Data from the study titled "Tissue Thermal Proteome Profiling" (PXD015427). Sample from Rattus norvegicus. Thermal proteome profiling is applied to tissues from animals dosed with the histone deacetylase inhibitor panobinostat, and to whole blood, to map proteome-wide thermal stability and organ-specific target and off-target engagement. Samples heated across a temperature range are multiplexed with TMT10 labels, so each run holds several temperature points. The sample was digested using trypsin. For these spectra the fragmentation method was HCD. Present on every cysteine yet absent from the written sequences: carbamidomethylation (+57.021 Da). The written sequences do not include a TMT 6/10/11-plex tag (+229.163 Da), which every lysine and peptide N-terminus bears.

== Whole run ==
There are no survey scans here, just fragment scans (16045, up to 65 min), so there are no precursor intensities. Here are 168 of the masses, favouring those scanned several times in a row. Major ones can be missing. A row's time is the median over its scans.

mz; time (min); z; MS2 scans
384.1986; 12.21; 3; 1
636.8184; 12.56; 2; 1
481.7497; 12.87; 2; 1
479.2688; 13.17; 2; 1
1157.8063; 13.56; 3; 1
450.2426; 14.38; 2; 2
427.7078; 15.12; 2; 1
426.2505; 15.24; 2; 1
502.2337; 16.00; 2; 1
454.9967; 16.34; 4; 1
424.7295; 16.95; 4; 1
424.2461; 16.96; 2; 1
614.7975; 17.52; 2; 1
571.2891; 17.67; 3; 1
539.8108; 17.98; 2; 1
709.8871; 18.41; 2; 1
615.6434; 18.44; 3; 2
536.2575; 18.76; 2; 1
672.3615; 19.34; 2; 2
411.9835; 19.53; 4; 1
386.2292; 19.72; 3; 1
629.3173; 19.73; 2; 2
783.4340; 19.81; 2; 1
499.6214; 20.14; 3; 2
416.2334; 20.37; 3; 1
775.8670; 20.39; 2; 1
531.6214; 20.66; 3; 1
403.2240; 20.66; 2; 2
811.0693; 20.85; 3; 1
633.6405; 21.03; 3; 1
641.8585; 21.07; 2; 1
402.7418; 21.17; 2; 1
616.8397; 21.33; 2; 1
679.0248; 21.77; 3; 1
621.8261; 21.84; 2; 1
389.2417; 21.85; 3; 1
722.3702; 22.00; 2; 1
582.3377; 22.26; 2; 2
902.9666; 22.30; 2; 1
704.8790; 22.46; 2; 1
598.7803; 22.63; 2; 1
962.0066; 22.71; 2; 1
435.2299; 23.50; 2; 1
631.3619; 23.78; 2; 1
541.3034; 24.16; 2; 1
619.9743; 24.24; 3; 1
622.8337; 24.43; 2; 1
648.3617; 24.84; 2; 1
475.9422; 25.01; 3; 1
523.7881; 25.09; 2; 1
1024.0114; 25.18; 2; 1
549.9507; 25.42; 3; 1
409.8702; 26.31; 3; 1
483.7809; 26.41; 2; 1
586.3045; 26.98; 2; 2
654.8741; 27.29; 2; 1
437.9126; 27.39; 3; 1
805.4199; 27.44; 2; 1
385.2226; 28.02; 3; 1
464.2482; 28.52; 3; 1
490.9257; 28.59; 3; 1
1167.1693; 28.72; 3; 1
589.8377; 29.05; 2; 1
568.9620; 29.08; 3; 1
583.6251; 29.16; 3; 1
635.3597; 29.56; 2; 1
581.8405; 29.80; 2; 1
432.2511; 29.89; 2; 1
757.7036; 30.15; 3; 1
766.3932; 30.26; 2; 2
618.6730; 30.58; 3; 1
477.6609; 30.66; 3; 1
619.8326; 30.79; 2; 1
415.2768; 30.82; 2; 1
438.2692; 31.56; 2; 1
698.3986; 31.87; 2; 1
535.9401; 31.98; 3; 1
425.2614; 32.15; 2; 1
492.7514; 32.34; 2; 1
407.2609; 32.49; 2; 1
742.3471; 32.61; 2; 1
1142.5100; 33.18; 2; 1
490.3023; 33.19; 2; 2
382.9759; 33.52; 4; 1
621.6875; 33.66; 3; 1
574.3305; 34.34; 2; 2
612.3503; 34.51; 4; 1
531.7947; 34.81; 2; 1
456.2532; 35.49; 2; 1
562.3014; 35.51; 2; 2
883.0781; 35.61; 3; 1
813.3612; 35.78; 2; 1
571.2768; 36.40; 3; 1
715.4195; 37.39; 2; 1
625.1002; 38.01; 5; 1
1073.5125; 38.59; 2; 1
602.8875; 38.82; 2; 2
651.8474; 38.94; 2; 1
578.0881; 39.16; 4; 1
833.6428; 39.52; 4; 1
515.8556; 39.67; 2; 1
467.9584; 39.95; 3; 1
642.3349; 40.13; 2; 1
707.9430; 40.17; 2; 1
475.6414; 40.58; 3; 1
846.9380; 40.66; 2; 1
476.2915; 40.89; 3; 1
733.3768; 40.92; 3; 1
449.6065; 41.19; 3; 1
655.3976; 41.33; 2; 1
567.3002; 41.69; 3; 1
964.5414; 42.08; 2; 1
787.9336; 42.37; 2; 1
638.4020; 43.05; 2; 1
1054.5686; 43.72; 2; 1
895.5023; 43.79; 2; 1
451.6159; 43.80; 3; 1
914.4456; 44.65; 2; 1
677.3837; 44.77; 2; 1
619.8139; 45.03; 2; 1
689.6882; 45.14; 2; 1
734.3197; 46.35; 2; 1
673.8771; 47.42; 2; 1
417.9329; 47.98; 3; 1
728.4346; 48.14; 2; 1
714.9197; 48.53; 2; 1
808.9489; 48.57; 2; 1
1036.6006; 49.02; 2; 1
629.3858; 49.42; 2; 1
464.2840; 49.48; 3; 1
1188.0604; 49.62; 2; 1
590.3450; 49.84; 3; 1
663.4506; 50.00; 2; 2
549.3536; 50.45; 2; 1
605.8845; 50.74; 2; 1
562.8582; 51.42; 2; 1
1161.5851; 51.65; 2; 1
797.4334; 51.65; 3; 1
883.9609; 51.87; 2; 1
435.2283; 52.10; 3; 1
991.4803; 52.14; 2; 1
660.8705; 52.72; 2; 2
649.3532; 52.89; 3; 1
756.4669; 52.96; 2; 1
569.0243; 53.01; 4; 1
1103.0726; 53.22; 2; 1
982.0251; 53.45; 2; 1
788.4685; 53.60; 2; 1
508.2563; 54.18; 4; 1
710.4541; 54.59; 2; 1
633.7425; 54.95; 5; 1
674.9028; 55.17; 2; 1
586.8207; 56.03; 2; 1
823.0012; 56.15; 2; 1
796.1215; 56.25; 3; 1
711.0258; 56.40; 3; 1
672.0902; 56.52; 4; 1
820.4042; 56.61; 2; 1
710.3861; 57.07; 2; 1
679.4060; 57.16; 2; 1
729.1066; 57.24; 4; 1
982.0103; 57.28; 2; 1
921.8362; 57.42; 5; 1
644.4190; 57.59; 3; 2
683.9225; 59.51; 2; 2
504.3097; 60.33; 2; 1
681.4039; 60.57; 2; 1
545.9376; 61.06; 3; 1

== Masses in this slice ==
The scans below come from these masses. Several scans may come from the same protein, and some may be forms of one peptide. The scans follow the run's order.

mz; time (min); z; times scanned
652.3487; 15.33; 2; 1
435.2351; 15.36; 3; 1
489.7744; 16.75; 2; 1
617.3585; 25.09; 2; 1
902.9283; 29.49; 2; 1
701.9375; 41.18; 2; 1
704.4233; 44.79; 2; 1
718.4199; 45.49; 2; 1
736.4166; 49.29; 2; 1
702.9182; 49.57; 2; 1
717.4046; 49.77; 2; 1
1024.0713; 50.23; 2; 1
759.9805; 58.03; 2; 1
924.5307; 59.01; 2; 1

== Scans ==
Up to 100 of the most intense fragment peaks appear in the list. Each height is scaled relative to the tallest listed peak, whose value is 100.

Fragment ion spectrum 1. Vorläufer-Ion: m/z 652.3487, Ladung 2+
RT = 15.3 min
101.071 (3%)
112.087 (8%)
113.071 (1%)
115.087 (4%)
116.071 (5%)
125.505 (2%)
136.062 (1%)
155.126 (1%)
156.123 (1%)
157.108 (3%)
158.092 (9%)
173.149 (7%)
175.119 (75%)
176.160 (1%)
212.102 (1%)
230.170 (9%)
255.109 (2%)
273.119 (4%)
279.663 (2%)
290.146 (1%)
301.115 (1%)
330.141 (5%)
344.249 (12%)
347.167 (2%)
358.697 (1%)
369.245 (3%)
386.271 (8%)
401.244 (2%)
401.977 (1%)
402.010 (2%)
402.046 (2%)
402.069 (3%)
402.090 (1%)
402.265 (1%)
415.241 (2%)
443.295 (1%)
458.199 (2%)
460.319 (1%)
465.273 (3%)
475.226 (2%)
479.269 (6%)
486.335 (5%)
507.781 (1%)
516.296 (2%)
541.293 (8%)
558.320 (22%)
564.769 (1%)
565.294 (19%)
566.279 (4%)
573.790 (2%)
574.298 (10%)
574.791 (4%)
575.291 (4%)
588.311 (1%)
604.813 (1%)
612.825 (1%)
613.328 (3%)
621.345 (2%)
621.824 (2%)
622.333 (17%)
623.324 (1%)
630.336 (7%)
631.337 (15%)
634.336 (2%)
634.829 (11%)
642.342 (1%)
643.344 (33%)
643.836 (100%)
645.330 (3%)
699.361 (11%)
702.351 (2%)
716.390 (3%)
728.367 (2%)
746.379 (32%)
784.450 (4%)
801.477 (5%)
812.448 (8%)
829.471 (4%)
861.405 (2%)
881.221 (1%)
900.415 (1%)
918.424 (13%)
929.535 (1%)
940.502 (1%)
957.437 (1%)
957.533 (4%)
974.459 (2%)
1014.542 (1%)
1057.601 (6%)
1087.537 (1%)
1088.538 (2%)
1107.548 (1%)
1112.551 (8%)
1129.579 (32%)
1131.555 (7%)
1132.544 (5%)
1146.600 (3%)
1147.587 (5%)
Sequence: RGDTGLQGDR - 0.99
Protein: Collagen alpha-5(VI) chain (Col6a5, A0A0G2JTX7)
Assigned peaks:
y1: 175.119
y2: 290.146
y3: 347.167
y4: 475.226
y5: 588.311
y6: 645.330
y7: 746.379
y8: 861.405
y9: 918.424
b1: 386.271
b2: 443.295
b3: 558.320
b5: 716.390
b5++: 358.697
b6: 829.471
b6++: 415.241
b7: 957.533
b7++: 479.269
b8++: 507.781
b9: 1129.579
b9++: 565.294
y1-H2O: 157.108
y1-NH3: 158.092
y2-NH3: 273.119
y3-NH3: 330.141
y4-NH3: 458.199
y7-H2O: 728.367
y9-H2O: 900.415
b3-NH3: 541.293
b4-NH3: 642.342
b5-NH3: 699.361
b6-NH3: 812.448
b7-NH3: 940.502
b9-NH3: 1112.551
a6: 801.477
a7: 929.535
p-H2O++: 643.344
p-NH3++: 643.836
internal QGD: 301.115
immonium Q: 101.071
immonium R-NH3: 112.087
cleaved tag: 230.170

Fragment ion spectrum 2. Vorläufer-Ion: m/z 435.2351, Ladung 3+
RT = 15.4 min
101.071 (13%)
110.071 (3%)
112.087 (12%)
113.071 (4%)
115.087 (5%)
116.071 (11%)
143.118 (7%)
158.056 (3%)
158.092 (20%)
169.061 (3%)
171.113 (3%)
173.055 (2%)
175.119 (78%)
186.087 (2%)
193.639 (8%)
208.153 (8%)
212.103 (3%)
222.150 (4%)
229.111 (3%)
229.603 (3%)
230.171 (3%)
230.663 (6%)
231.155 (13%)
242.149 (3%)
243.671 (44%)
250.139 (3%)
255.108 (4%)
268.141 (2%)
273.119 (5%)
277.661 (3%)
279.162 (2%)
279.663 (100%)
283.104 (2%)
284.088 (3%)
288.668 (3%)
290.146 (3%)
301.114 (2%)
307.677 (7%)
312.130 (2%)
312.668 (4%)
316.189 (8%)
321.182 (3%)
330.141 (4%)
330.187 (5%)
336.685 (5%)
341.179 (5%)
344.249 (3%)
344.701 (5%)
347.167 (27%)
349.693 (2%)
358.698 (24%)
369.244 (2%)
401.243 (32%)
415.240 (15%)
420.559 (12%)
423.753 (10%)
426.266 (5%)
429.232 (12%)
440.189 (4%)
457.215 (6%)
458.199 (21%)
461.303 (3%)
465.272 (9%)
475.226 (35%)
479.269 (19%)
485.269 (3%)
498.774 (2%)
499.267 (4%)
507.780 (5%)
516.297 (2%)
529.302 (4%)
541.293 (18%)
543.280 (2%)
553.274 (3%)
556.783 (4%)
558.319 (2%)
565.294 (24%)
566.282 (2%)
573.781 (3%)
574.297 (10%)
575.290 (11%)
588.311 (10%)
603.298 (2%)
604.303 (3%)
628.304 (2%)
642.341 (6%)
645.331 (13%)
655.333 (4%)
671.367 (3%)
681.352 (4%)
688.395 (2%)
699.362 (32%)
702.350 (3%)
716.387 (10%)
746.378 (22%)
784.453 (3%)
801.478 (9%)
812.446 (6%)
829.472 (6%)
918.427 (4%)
Same neutral mass as scan 1, at another charge and at about the same time. The peaks in common include scan 1's y1, y2, y3, y4, y5, y6, y7 and y9.
Sequence: RGDTGLQGDR - 0.99
Protein: Collagen alpha-5(VI) chain (Col6a5, A0A0G2JTX7)
Assigned peaks:
y1: 175.119
y2: 290.146
y3: 347.167
y4: 475.226
y5: 588.311
y6: 645.331
y7: 746.378
y9: 918.427
b1++: 193.639
b2++: 222.150
b3: 558.319
b3++: 279.663
b4++: 330.187
b5: 716.387
b5++: 358.698
b6: 829.472
b6++: 415.240
b7++: 479.269
b8++: 507.780
b9++: 565.294
y1-NH3: 158.092
y2-NH3: 273.119
y3-NH3: 330.141
y4-H2O: 457.215
y4-NH3: 458.199
y4-H2O++: 229.111
y4-NH3++: 229.603
y6-NH3: 628.304
b2-NH3: 426.266
b3-NH3: 541.293
b4-NH3: 642.341
b4-H2O++: 321.182
b5-NH3: 699.362
b5-H2O++: 349.693
b6-NH3: 812.446
b8-H2O++: 498.774
b8-NH3++: 499.267
b9-NH3++: 556.783
a5: 688.395
a6: 801.478
p-H2O+++: 429.232
internal GL-CO: 143.118
internal GL: 171.113
internal GD: 173.055
internal QG: 186.087
internal LQ: 242.149
internal QGD: 301.114
immonium Q: 101.071
immonium R-NH3: 112.087
cleaved tag: 230.171

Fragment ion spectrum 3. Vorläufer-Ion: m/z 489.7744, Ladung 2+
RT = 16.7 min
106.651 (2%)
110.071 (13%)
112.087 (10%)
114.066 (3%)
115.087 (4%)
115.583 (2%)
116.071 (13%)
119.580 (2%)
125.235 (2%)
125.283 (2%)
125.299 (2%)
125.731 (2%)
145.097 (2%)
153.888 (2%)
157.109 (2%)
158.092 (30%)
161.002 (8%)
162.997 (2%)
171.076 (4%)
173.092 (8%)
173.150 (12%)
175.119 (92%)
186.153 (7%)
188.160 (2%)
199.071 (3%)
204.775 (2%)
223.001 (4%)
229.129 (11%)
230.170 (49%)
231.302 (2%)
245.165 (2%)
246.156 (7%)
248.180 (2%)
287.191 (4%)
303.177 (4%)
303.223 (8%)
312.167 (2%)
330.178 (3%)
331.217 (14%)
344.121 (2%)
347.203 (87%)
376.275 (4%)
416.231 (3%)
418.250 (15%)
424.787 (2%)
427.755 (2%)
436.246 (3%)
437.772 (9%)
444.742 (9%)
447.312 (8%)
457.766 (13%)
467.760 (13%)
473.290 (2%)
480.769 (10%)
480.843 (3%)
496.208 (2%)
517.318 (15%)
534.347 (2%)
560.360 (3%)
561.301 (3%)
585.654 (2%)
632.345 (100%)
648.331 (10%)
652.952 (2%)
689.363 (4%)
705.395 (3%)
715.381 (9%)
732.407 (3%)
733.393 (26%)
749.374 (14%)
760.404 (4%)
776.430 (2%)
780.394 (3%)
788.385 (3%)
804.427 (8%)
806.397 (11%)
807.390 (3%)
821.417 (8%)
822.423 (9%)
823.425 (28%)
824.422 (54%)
Sequence: TSVDTAR - 0.98
Protein: Lon protease homolog 2, peroxisomal (Lonp2, Q3MIB4)
Assigned peaks:
y1: 175.119
y2: 246.156
y3: 347.203
y5: 561.301
y6: 648.331
b1: 331.217
b2: 418.250
b3: 517.318
b4: 632.345
b5: 733.393
b6: 804.427
y1-H2O: 157.109
y1-NH3: 158.092
y2-NH3: 229.129
y3-NH3: 330.178
b5-H2O: 715.381
a1: 303.223
a5: 705.395
a6: 776.430
p-H2O++: 480.769
internal TA-CO: 145.097
internal TA: 173.092
immonium R-NH3: 112.087
cleaved tag: 230.170

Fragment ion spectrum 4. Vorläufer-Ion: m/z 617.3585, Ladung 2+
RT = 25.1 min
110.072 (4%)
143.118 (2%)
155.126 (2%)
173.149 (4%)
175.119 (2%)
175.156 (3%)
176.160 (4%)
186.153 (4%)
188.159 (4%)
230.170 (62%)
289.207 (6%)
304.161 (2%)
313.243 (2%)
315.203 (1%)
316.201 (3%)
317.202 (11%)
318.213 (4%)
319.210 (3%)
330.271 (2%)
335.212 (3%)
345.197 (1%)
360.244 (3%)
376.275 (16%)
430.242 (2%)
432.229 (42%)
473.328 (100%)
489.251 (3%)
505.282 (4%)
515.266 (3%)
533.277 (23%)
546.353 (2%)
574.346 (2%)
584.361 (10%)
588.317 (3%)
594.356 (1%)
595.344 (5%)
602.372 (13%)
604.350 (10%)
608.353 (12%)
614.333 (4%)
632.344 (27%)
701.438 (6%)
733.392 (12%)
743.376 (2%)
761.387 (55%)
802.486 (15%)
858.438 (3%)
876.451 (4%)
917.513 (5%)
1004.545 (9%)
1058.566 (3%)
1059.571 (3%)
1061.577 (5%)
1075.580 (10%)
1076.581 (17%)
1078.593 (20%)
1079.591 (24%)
Sequence: SDTVEPK - 0.99
Protein: Rho family-interacting cell polarization regulator 2 (Ripor2, Q7TP54)
Assigned peaks:
y1: 376.275
y2: 473.328
y3: 602.372
y4: 701.438
y5: 802.486
y6: 917.513
b1: 317.202
b2: 432.229
b3: 533.277
b4: 632.344
b5: 761.387
b6: 858.438
y3-H2O: 584.361
b3-H2O: 515.266
b4-H2O: 614.333
b5-H2O: 743.376
a1: 289.207
a3: 505.282
a4: 604.350
a5: 733.392
p-H2O++: 608.353
cleaved tag: 230.170

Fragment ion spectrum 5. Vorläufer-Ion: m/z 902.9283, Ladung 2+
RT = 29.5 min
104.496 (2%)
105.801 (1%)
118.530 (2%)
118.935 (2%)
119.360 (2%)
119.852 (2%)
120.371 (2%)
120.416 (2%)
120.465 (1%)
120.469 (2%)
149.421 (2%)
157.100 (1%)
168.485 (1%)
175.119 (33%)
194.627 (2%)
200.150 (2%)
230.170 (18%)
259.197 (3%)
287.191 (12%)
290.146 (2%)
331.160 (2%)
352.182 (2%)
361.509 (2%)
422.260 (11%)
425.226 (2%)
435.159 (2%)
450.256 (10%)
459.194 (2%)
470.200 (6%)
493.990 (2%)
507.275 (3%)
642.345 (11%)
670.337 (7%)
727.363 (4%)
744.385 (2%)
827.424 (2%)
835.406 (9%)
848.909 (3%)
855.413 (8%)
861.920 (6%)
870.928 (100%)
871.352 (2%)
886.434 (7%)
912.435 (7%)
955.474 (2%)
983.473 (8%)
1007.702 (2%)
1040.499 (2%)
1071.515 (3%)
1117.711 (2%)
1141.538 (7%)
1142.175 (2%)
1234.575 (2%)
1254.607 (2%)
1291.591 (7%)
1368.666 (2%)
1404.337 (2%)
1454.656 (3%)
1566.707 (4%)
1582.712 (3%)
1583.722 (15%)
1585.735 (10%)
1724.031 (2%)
Sequence: GYGYGQGAGTLNM[Oxidation]DR - 0.99
Protein: Cysteine and glycine-rich protein 2 (Csrp2, Q62908)
Assigned peaks:
y1: 175.119
y2: 290.146
b1: 287.191
b2: 450.256
b3: 507.275
b4: 670.337
b5: 727.363
b6: 855.413
b7: 912.435
b8: 983.473
b9: 1040.499
b10: 1141.538
b11: 1254.607
b12: 1368.666
y9-CH4SO: 886.434
y11-CH4SO: 1071.515
y12-CH4SO: 1234.575
y13-CH4SO: 1291.591
y14-CH4SO: 1454.656
a1: 259.197
a2: 422.260
a4: 642.345
a6: 827.424
a8: 955.474
p-CH4SO++: 870.928
cleaved tag: 230.170

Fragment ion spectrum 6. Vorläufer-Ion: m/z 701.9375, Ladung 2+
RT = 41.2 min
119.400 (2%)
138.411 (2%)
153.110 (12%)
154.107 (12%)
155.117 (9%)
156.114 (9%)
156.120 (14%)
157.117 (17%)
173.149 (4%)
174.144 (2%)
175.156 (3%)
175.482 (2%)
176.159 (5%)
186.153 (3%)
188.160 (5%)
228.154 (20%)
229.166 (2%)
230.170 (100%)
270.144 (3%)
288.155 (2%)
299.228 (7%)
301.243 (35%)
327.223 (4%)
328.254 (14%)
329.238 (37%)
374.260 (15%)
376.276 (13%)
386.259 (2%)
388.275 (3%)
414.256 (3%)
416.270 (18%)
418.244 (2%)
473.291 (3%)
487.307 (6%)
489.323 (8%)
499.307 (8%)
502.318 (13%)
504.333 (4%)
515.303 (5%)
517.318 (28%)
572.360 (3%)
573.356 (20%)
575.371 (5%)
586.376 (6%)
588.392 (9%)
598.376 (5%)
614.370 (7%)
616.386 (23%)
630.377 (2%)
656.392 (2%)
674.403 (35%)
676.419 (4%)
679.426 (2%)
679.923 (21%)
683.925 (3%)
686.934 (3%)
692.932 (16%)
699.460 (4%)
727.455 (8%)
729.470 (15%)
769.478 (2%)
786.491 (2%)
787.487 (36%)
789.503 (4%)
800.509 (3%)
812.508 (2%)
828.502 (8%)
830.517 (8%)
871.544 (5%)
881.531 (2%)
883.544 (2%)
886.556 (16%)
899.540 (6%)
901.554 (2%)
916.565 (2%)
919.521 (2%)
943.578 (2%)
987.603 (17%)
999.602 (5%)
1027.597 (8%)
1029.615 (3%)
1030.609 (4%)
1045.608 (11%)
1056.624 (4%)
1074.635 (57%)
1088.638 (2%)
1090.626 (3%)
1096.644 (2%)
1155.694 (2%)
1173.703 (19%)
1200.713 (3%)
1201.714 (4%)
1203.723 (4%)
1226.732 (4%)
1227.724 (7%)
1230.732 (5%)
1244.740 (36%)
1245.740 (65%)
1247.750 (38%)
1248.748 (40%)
Sequence: VLSGELAQK - 0.30; else VSLGELAQK - 0.20
The order of two neighbouring residues is in doubt.
Protein: Hypothetical gene supported by BC079057 (Predicted) (C5h1orf141, A6JRS6), if the peptide is right
Assigned peaks (top candidate):
y1: 376.276
y2: 504.333
y3: 575.371
y8: 1074.635
b1: 329.238
b4: 586.376
b6: 828.502
b7: 899.540
b8: 1027.597
y2-NH3: 487.307
y8-H2O: 1056.624
b7-H2O: 881.531
a1: 301.243
a6: 800.509
a7: 871.544
a8: 999.602
p-H2O++: 692.932
cleaved tag: 230.170

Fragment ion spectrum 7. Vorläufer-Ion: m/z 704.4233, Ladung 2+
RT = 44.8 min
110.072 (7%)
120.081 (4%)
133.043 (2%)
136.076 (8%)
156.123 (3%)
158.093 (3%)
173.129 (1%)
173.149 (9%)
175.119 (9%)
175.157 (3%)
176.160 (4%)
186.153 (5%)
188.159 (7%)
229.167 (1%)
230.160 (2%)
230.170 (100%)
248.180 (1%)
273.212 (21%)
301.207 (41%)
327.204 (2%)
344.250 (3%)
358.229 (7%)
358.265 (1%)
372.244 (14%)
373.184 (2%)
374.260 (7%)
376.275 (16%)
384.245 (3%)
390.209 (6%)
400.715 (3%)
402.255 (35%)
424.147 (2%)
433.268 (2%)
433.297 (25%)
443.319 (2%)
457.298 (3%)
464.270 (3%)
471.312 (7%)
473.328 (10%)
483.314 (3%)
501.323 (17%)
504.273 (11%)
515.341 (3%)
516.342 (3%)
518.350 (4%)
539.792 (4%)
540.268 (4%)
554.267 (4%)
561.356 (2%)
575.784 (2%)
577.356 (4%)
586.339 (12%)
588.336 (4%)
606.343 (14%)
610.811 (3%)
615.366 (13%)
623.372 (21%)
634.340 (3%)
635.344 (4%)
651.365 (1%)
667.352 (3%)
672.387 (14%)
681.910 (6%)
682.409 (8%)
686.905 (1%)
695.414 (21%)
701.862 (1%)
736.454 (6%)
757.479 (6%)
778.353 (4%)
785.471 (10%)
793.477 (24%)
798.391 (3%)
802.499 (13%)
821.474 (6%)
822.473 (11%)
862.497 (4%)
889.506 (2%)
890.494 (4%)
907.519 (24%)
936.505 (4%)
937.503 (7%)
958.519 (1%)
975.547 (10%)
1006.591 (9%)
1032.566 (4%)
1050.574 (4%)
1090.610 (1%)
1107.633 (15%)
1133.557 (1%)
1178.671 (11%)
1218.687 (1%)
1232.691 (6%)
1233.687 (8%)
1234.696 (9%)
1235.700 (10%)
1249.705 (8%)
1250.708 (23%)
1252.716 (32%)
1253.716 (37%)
Sequence: ATVNGLW[Trp->Kynurenin]GK - 0.90
Protein: 0 beta-2 globin (0 beta-2 globin, Q62670)
Assigned peaks:
y1: 376.275
y2: 433.297
y3: 623.372
y4: 736.454
y5: 793.477
y6: 907.519
y7: 1006.591
y8: 1107.633
b1: 301.207
b2: 402.255
b3: 501.323
b4: 615.366
b5: 672.387
b6: 785.471
b7: 975.547
b8: 1032.566
y1-H2O: 358.265
y3-NH3: 606.343
y6-NH3: 890.494
y8-NH3: 1090.610
b2-H2O: 384.245
b3-H2O: 483.314
b7-NH3: 958.519
a1: 273.212
a2: 374.260
a3: 473.328
a6: 757.479
p-H2O++: 695.414
cleaved tag: 230.170

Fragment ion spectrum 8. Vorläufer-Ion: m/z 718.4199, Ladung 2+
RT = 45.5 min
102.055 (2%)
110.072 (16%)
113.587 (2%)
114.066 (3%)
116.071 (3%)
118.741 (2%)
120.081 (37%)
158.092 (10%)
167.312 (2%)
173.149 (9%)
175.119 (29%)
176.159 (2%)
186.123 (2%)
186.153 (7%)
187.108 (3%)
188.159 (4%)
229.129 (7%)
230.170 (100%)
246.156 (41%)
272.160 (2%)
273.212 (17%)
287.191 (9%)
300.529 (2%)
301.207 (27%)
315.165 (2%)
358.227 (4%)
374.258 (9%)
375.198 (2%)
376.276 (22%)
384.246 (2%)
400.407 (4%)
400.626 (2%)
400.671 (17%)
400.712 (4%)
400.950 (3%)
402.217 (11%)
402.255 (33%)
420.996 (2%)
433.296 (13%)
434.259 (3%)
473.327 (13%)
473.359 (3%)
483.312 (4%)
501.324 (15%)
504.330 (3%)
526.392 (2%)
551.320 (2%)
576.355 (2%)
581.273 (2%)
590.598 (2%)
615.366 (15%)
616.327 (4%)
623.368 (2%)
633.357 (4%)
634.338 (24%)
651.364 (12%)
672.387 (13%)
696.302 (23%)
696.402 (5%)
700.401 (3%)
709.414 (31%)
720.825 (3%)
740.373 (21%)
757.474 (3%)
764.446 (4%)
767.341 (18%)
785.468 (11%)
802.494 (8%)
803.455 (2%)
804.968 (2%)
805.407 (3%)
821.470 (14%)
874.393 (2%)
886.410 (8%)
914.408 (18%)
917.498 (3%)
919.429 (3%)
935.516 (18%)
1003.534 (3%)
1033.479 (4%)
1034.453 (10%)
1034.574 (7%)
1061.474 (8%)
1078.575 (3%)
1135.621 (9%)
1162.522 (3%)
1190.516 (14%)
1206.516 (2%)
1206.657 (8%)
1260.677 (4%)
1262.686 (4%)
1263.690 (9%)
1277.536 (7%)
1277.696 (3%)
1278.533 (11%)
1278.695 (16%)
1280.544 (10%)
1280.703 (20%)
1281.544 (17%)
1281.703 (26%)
Relative to scan 7, this peptide measures about 27.99 Da heavier. Recurring here: that scan's b1, b2, b3, b4, b5, b6, y1 and y2. Shifted by that mass: scan 7's b7 to 1003.534, y3 to 651.364, y4 to 764.446, y5 to 821.470, y6 to 935.516.
Sequence: ATVNGLW[Dioxidation]GK - 0.90
Protein: 0 beta-2 globin (0 beta-2 globin, Q62670)
Assigned peaks:
y1: 376.276
y2: 433.296
y3: 651.364
y4: 764.446
y5: 821.470
y6: 935.516
y7: 1034.574
y8: 1135.621
b1: 301.207
b2: 402.255
b3: 501.324
b4: 615.366
b5: 672.387
b6: 785.468
b7: 1003.534
y3-H2O: 633.357
y3-NH3: 634.338
b2-H2O: 384.246
b3-H2O: 483.312
a1: 273.212
a2: 374.258
a3: 473.327
a6: 757.474
p-H2O++: 709.414
internal TVN: 315.165
cleaved tag: 230.170

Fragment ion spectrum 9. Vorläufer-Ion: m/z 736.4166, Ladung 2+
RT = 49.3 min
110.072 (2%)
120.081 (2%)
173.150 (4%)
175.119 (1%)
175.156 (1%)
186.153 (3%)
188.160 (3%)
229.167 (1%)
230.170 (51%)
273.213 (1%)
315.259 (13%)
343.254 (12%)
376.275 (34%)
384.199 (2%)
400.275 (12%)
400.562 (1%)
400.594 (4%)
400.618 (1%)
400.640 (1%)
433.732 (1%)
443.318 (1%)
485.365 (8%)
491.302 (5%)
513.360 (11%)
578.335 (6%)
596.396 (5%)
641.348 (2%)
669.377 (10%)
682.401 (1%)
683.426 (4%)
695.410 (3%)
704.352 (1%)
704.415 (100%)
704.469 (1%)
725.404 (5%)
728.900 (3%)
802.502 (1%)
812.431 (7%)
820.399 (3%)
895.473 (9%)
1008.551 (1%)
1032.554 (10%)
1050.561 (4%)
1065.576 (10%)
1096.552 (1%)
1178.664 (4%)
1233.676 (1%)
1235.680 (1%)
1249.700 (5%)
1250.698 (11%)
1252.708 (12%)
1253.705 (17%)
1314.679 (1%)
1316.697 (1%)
Sequence: LGLM[Oxidation]SFSDK - 0.99
Protein: Collagen alpha-5(VI) chain (Col6a5, A0A0G2JTX7)
Assigned peaks:
y1: 376.275
y2: 491.302
y3: 578.335
y4: 725.404
y5: 812.431
b1: 343.254
b2: 400.275
b3: 513.360
b8: 1096.552
y6-CH4SO: 895.473
y7-CH4SO: 1008.551
y8-CH4SO: 1065.576
b4-CH4SO: 596.396
b5-CH4SO: 683.426
b8-CH4SO: 1032.554
a1: 315.259
a3: 485.365
p-CH4SO++: 704.415
immonium F: 120.081
cleaved tag: 230.170

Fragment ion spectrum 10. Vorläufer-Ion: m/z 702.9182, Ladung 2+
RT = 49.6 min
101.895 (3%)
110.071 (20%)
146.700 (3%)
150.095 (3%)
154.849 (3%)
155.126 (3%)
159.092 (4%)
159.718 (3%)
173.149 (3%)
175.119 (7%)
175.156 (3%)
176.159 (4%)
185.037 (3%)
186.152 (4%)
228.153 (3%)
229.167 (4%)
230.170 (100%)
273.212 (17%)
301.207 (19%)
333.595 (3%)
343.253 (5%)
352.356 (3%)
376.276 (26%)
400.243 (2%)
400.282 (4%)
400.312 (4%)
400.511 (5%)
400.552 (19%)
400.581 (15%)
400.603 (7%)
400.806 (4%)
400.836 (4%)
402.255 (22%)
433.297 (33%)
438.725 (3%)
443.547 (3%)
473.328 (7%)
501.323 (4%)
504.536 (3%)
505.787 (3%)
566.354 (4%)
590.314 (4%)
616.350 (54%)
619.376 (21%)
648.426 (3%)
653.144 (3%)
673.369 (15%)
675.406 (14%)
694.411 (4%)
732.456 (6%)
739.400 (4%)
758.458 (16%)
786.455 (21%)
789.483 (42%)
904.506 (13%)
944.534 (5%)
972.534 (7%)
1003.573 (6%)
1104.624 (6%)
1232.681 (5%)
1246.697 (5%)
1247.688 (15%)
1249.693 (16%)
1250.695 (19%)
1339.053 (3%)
Compared with scan 7, this peptide measures about 3.01 Da lighter. The peaks in common include scan 7's b1, b2, b3, y1 and y2. Moved by the same mass: that scan's b7 to 972.534, y6 to 904.506, y7 to 1003.573, y8 to 1104.624.
Sequence: ATVN[Deamidated]GLWGK - 0.99
Protein: 0 beta-2 globin (0 beta-2 globin, Q62670)
Assigned peaks:
y1: 376.276
y2: 433.297
y3: 619.376
y4: 732.456
y5: 789.483
y6: 904.506
y7: 1003.573
y8: 1104.624
b1: 301.207
b2: 402.255
b3: 501.323
b4: 616.350
b5: 673.369
b6: 786.455
b7: 972.534
a1: 273.212
a3: 473.328
a6: 758.458
a7: 944.534
immonium W: 159.092
cleaved tag: 230.170

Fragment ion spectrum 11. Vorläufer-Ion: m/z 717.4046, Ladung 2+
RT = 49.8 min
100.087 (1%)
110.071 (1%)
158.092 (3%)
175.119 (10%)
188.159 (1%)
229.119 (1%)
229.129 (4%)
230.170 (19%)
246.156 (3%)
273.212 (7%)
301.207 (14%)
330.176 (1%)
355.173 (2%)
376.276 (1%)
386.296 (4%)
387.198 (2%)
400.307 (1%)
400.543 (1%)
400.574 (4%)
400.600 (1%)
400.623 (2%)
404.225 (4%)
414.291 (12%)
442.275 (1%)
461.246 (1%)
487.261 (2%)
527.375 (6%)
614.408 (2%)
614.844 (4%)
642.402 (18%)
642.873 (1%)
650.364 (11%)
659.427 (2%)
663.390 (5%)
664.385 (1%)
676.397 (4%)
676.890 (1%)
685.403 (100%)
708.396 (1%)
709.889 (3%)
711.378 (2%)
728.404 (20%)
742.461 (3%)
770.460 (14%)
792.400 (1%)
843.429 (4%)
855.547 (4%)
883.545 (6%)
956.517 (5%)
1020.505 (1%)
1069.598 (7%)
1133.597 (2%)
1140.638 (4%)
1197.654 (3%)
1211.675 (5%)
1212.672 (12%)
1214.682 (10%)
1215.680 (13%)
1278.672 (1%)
Sequence: ALLDQLM[Oxidation]GTAR - 0.99
Protein: a variant or close relative of RNA-binding protein Luc7-like (Luc7l2, B2RYP6)
Assigned peaks:
y1: 175.119
y2: 246.156
y4: 404.225
y7: 792.400
y9: 1020.505
y10: 1133.597
b1: 301.207
b2: 414.291
b3: 527.375
b4: 642.402
b5: 770.460
b6: 883.545
y1-NH3: 158.092
y2-NH3: 229.129
y3-NH3: 330.176
y4-NH3: 387.198
y5-CH4SO: 487.261
y7-CH4SO: 728.404
y8-CH4SO: 843.429
y9-CH4SO: 956.517
b8-H2O: 1069.598
a1: 273.212
a2: 386.296
a4: 614.408
a5: 742.461
a6: 855.547
p-CH4SO++: 685.403
p-H2O++: 708.396
cleaved tag: 230.170

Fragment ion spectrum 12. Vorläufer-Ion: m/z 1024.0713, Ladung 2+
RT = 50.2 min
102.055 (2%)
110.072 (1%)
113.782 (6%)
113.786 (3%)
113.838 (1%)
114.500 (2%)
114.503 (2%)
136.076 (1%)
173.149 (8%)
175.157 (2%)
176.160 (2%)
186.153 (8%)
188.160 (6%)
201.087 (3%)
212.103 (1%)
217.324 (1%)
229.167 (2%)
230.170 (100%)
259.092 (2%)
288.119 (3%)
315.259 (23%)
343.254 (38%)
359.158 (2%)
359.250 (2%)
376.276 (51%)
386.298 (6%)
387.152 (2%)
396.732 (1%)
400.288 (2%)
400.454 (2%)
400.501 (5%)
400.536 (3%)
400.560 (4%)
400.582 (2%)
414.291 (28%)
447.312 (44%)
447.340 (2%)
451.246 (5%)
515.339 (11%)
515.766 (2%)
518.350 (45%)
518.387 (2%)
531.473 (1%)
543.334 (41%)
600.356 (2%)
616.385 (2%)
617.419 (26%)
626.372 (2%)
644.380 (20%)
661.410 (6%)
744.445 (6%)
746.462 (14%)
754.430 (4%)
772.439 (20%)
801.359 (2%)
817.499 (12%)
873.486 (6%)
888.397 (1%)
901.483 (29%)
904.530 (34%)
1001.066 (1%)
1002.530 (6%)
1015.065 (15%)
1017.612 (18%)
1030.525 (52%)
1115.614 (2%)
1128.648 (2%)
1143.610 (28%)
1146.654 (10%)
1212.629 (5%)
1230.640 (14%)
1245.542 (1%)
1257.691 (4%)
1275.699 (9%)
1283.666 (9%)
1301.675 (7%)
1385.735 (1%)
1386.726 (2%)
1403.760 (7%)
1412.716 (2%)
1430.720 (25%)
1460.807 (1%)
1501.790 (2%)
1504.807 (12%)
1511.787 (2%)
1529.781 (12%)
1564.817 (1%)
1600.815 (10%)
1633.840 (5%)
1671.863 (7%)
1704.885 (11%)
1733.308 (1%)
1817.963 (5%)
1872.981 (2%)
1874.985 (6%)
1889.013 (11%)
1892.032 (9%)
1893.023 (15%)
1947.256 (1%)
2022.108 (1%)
Sequence: LAETQEEISAEVAAK - 0.99
Protein: RNA-binding protein Luc7-like (Luc7l2, B2RYP6)
Assigned peaks:
y1: 376.276
y2: 447.312
y3: 518.350
y4: 617.419
y5: 746.462
y6: 817.499
y7: 904.530
y8: 1017.612
y9: 1146.654
y10: 1275.699
y11: 1403.760
y12: 1504.807
y13: 1633.840
y14: 1704.885
b1: 343.254
b2: 414.291
b3: 543.334
b4: 644.380
b5: 772.439
b6: 901.483
b7: 1030.525
b8: 1143.610
b9: 1230.640
b10: 1301.675
b11: 1430.720
b12: 1529.781
b13: 1600.815
b14: 1671.863
y1-NH3: 359.250
y9-H2O: 1128.648
y10-H2O: 1257.691
y11-H2O: 1385.735
y11-NH3: 1386.726
b4-H2O: 626.372
b5-H2O: 754.430
b9-H2O: 1212.629
b10-H2O: 1283.666
b11-H2O: 1412.716
b12-H2O: 1511.787
a1: 315.259
a2: 386.298
a3: 515.339
a4: 616.385
a5: 744.445
a6: 873.486
a7: 1002.530
a8: 1115.614
a12: 1501.790
p-H2O++: 1015.065
internal AE: 201.087
internal EE: 259.092
internal SAE: 288.119
internal ETQ: 359.158
internal QEE: 387.152
immonium E: 102.055
cleaved tag: 230.170

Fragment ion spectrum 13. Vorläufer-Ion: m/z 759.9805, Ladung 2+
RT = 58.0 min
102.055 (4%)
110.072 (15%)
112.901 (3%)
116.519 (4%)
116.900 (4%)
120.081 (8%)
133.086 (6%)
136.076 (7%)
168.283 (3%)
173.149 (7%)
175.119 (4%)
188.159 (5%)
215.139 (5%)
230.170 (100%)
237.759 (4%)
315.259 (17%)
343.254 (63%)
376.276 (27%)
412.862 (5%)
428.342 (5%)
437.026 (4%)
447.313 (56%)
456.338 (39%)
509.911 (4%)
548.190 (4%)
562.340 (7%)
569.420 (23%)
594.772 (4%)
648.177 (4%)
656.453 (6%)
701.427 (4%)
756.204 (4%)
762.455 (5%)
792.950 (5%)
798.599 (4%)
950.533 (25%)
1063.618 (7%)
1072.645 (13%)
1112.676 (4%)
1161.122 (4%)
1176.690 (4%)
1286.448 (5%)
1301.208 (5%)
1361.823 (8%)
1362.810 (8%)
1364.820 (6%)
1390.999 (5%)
Sequence: LLLSTSLDAK - 0.99
Protein: Integrator complex subunit 3 (Ints3, D3ZUT9)
Assigned peaks:
y1: 376.276
y2: 447.313
y3: 562.340
y5: 762.455
y7: 950.533
y8: 1063.618
b1: 343.254
b2: 456.338
b3: 569.420
b4: 656.453
b8: 1072.645
a1: 315.259
a2: 428.342
cleaved tag: 230.170

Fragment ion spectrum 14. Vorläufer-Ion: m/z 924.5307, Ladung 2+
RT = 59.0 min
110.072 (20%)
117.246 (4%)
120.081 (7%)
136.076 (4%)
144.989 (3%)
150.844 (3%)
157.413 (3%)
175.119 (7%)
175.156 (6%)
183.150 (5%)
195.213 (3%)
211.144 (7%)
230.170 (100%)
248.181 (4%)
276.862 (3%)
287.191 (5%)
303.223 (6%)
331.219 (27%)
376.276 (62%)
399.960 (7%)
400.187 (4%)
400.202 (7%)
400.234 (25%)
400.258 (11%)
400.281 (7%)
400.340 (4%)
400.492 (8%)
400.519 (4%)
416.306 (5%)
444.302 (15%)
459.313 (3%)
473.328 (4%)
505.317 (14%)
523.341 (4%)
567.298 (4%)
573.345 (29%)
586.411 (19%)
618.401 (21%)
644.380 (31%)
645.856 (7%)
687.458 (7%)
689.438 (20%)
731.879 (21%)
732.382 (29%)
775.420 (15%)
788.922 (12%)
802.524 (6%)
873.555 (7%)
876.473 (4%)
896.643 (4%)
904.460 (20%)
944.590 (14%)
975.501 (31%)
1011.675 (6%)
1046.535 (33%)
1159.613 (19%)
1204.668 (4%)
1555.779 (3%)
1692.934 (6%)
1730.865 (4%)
Sequence: TLEAMEAALALEK - 0.99
Protein: Rho family-interacting cell polarization regulator 2 (Ripor2, Q7TP54) (or a close relative)
Assigned peaks:
y1: 376.276
y2: 505.317
y3: 618.401
y4: 689.438
y5: 802.524
y6: 873.555
y7: 944.590
y9: 1204.668
b1: 331.219
b2: 444.302
b3: 573.345
b4: 644.380
b5: 775.420
b6: 904.460
b7: 975.501
b8: 1046.535
b9: 1159.613
a1: 303.223
a2: 416.306
a6: 876.473
cleaved tag: 230.170

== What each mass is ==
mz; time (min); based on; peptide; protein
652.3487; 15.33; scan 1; RGDTGLQGDR; Col6a5
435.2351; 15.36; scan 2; RGDTGLQGDR; Col6a5
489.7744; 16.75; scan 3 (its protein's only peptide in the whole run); TSVDTAR; Lonp2 (rests on one peptide)
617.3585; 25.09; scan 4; SDTVEPK; Ripor2
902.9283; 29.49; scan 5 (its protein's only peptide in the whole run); GYGYGQGAGTLNM[Oxidation]DR; Csrp2 (rests on one peptide)
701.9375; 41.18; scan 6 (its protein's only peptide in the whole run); VLSGELAQK (only a guess); C5h1orf141, if the peptide is right (rests on one peptide)
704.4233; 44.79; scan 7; ATVNGLW[Trp->Kynurenin]GK; 0 beta-2 globin
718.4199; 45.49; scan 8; ATVNGLW[Dioxidation]GK; 0 beta-2 globin
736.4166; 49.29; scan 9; LGLM[Oxidation]SFSDK; Col6a5
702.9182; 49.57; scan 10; ATVN[Deamidated]GLWGK; 0 beta-2 globin
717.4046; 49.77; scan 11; ALLDQLM[Oxidation]GTAR; a variant or close relative of Luc7l2
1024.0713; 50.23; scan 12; LAETQEEISAEVAAK; Luc7l2
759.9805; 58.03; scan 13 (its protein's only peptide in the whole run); LLLSTSLDAK; Ints3 (rests on one peptide)
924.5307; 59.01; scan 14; TLEAMEAALALEK; Ripor2 (or a close relative)

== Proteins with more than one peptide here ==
- Scans 1, 2 and 9: 2 peptides of Collagen alpha-5(VI) chain (Col6a5, A0A0G2JTX7). These scans cover residues 300-308 and 1456-1465 of its 2635 residues.
- Scans 4 and 14: 2 peptides of Rho family-interacting cell polarization regulator 2 (Ripor2, Q7TP54). These scans cover residues 621-627 and 1220-1232 of its 1310 residues. 1 of the peptides could also come from a close relative.
- Scans 11 and 12: 2 peptides of RNA-binding protein Luc7-like (Luc7l2, B2RYP6) or of its close relatives.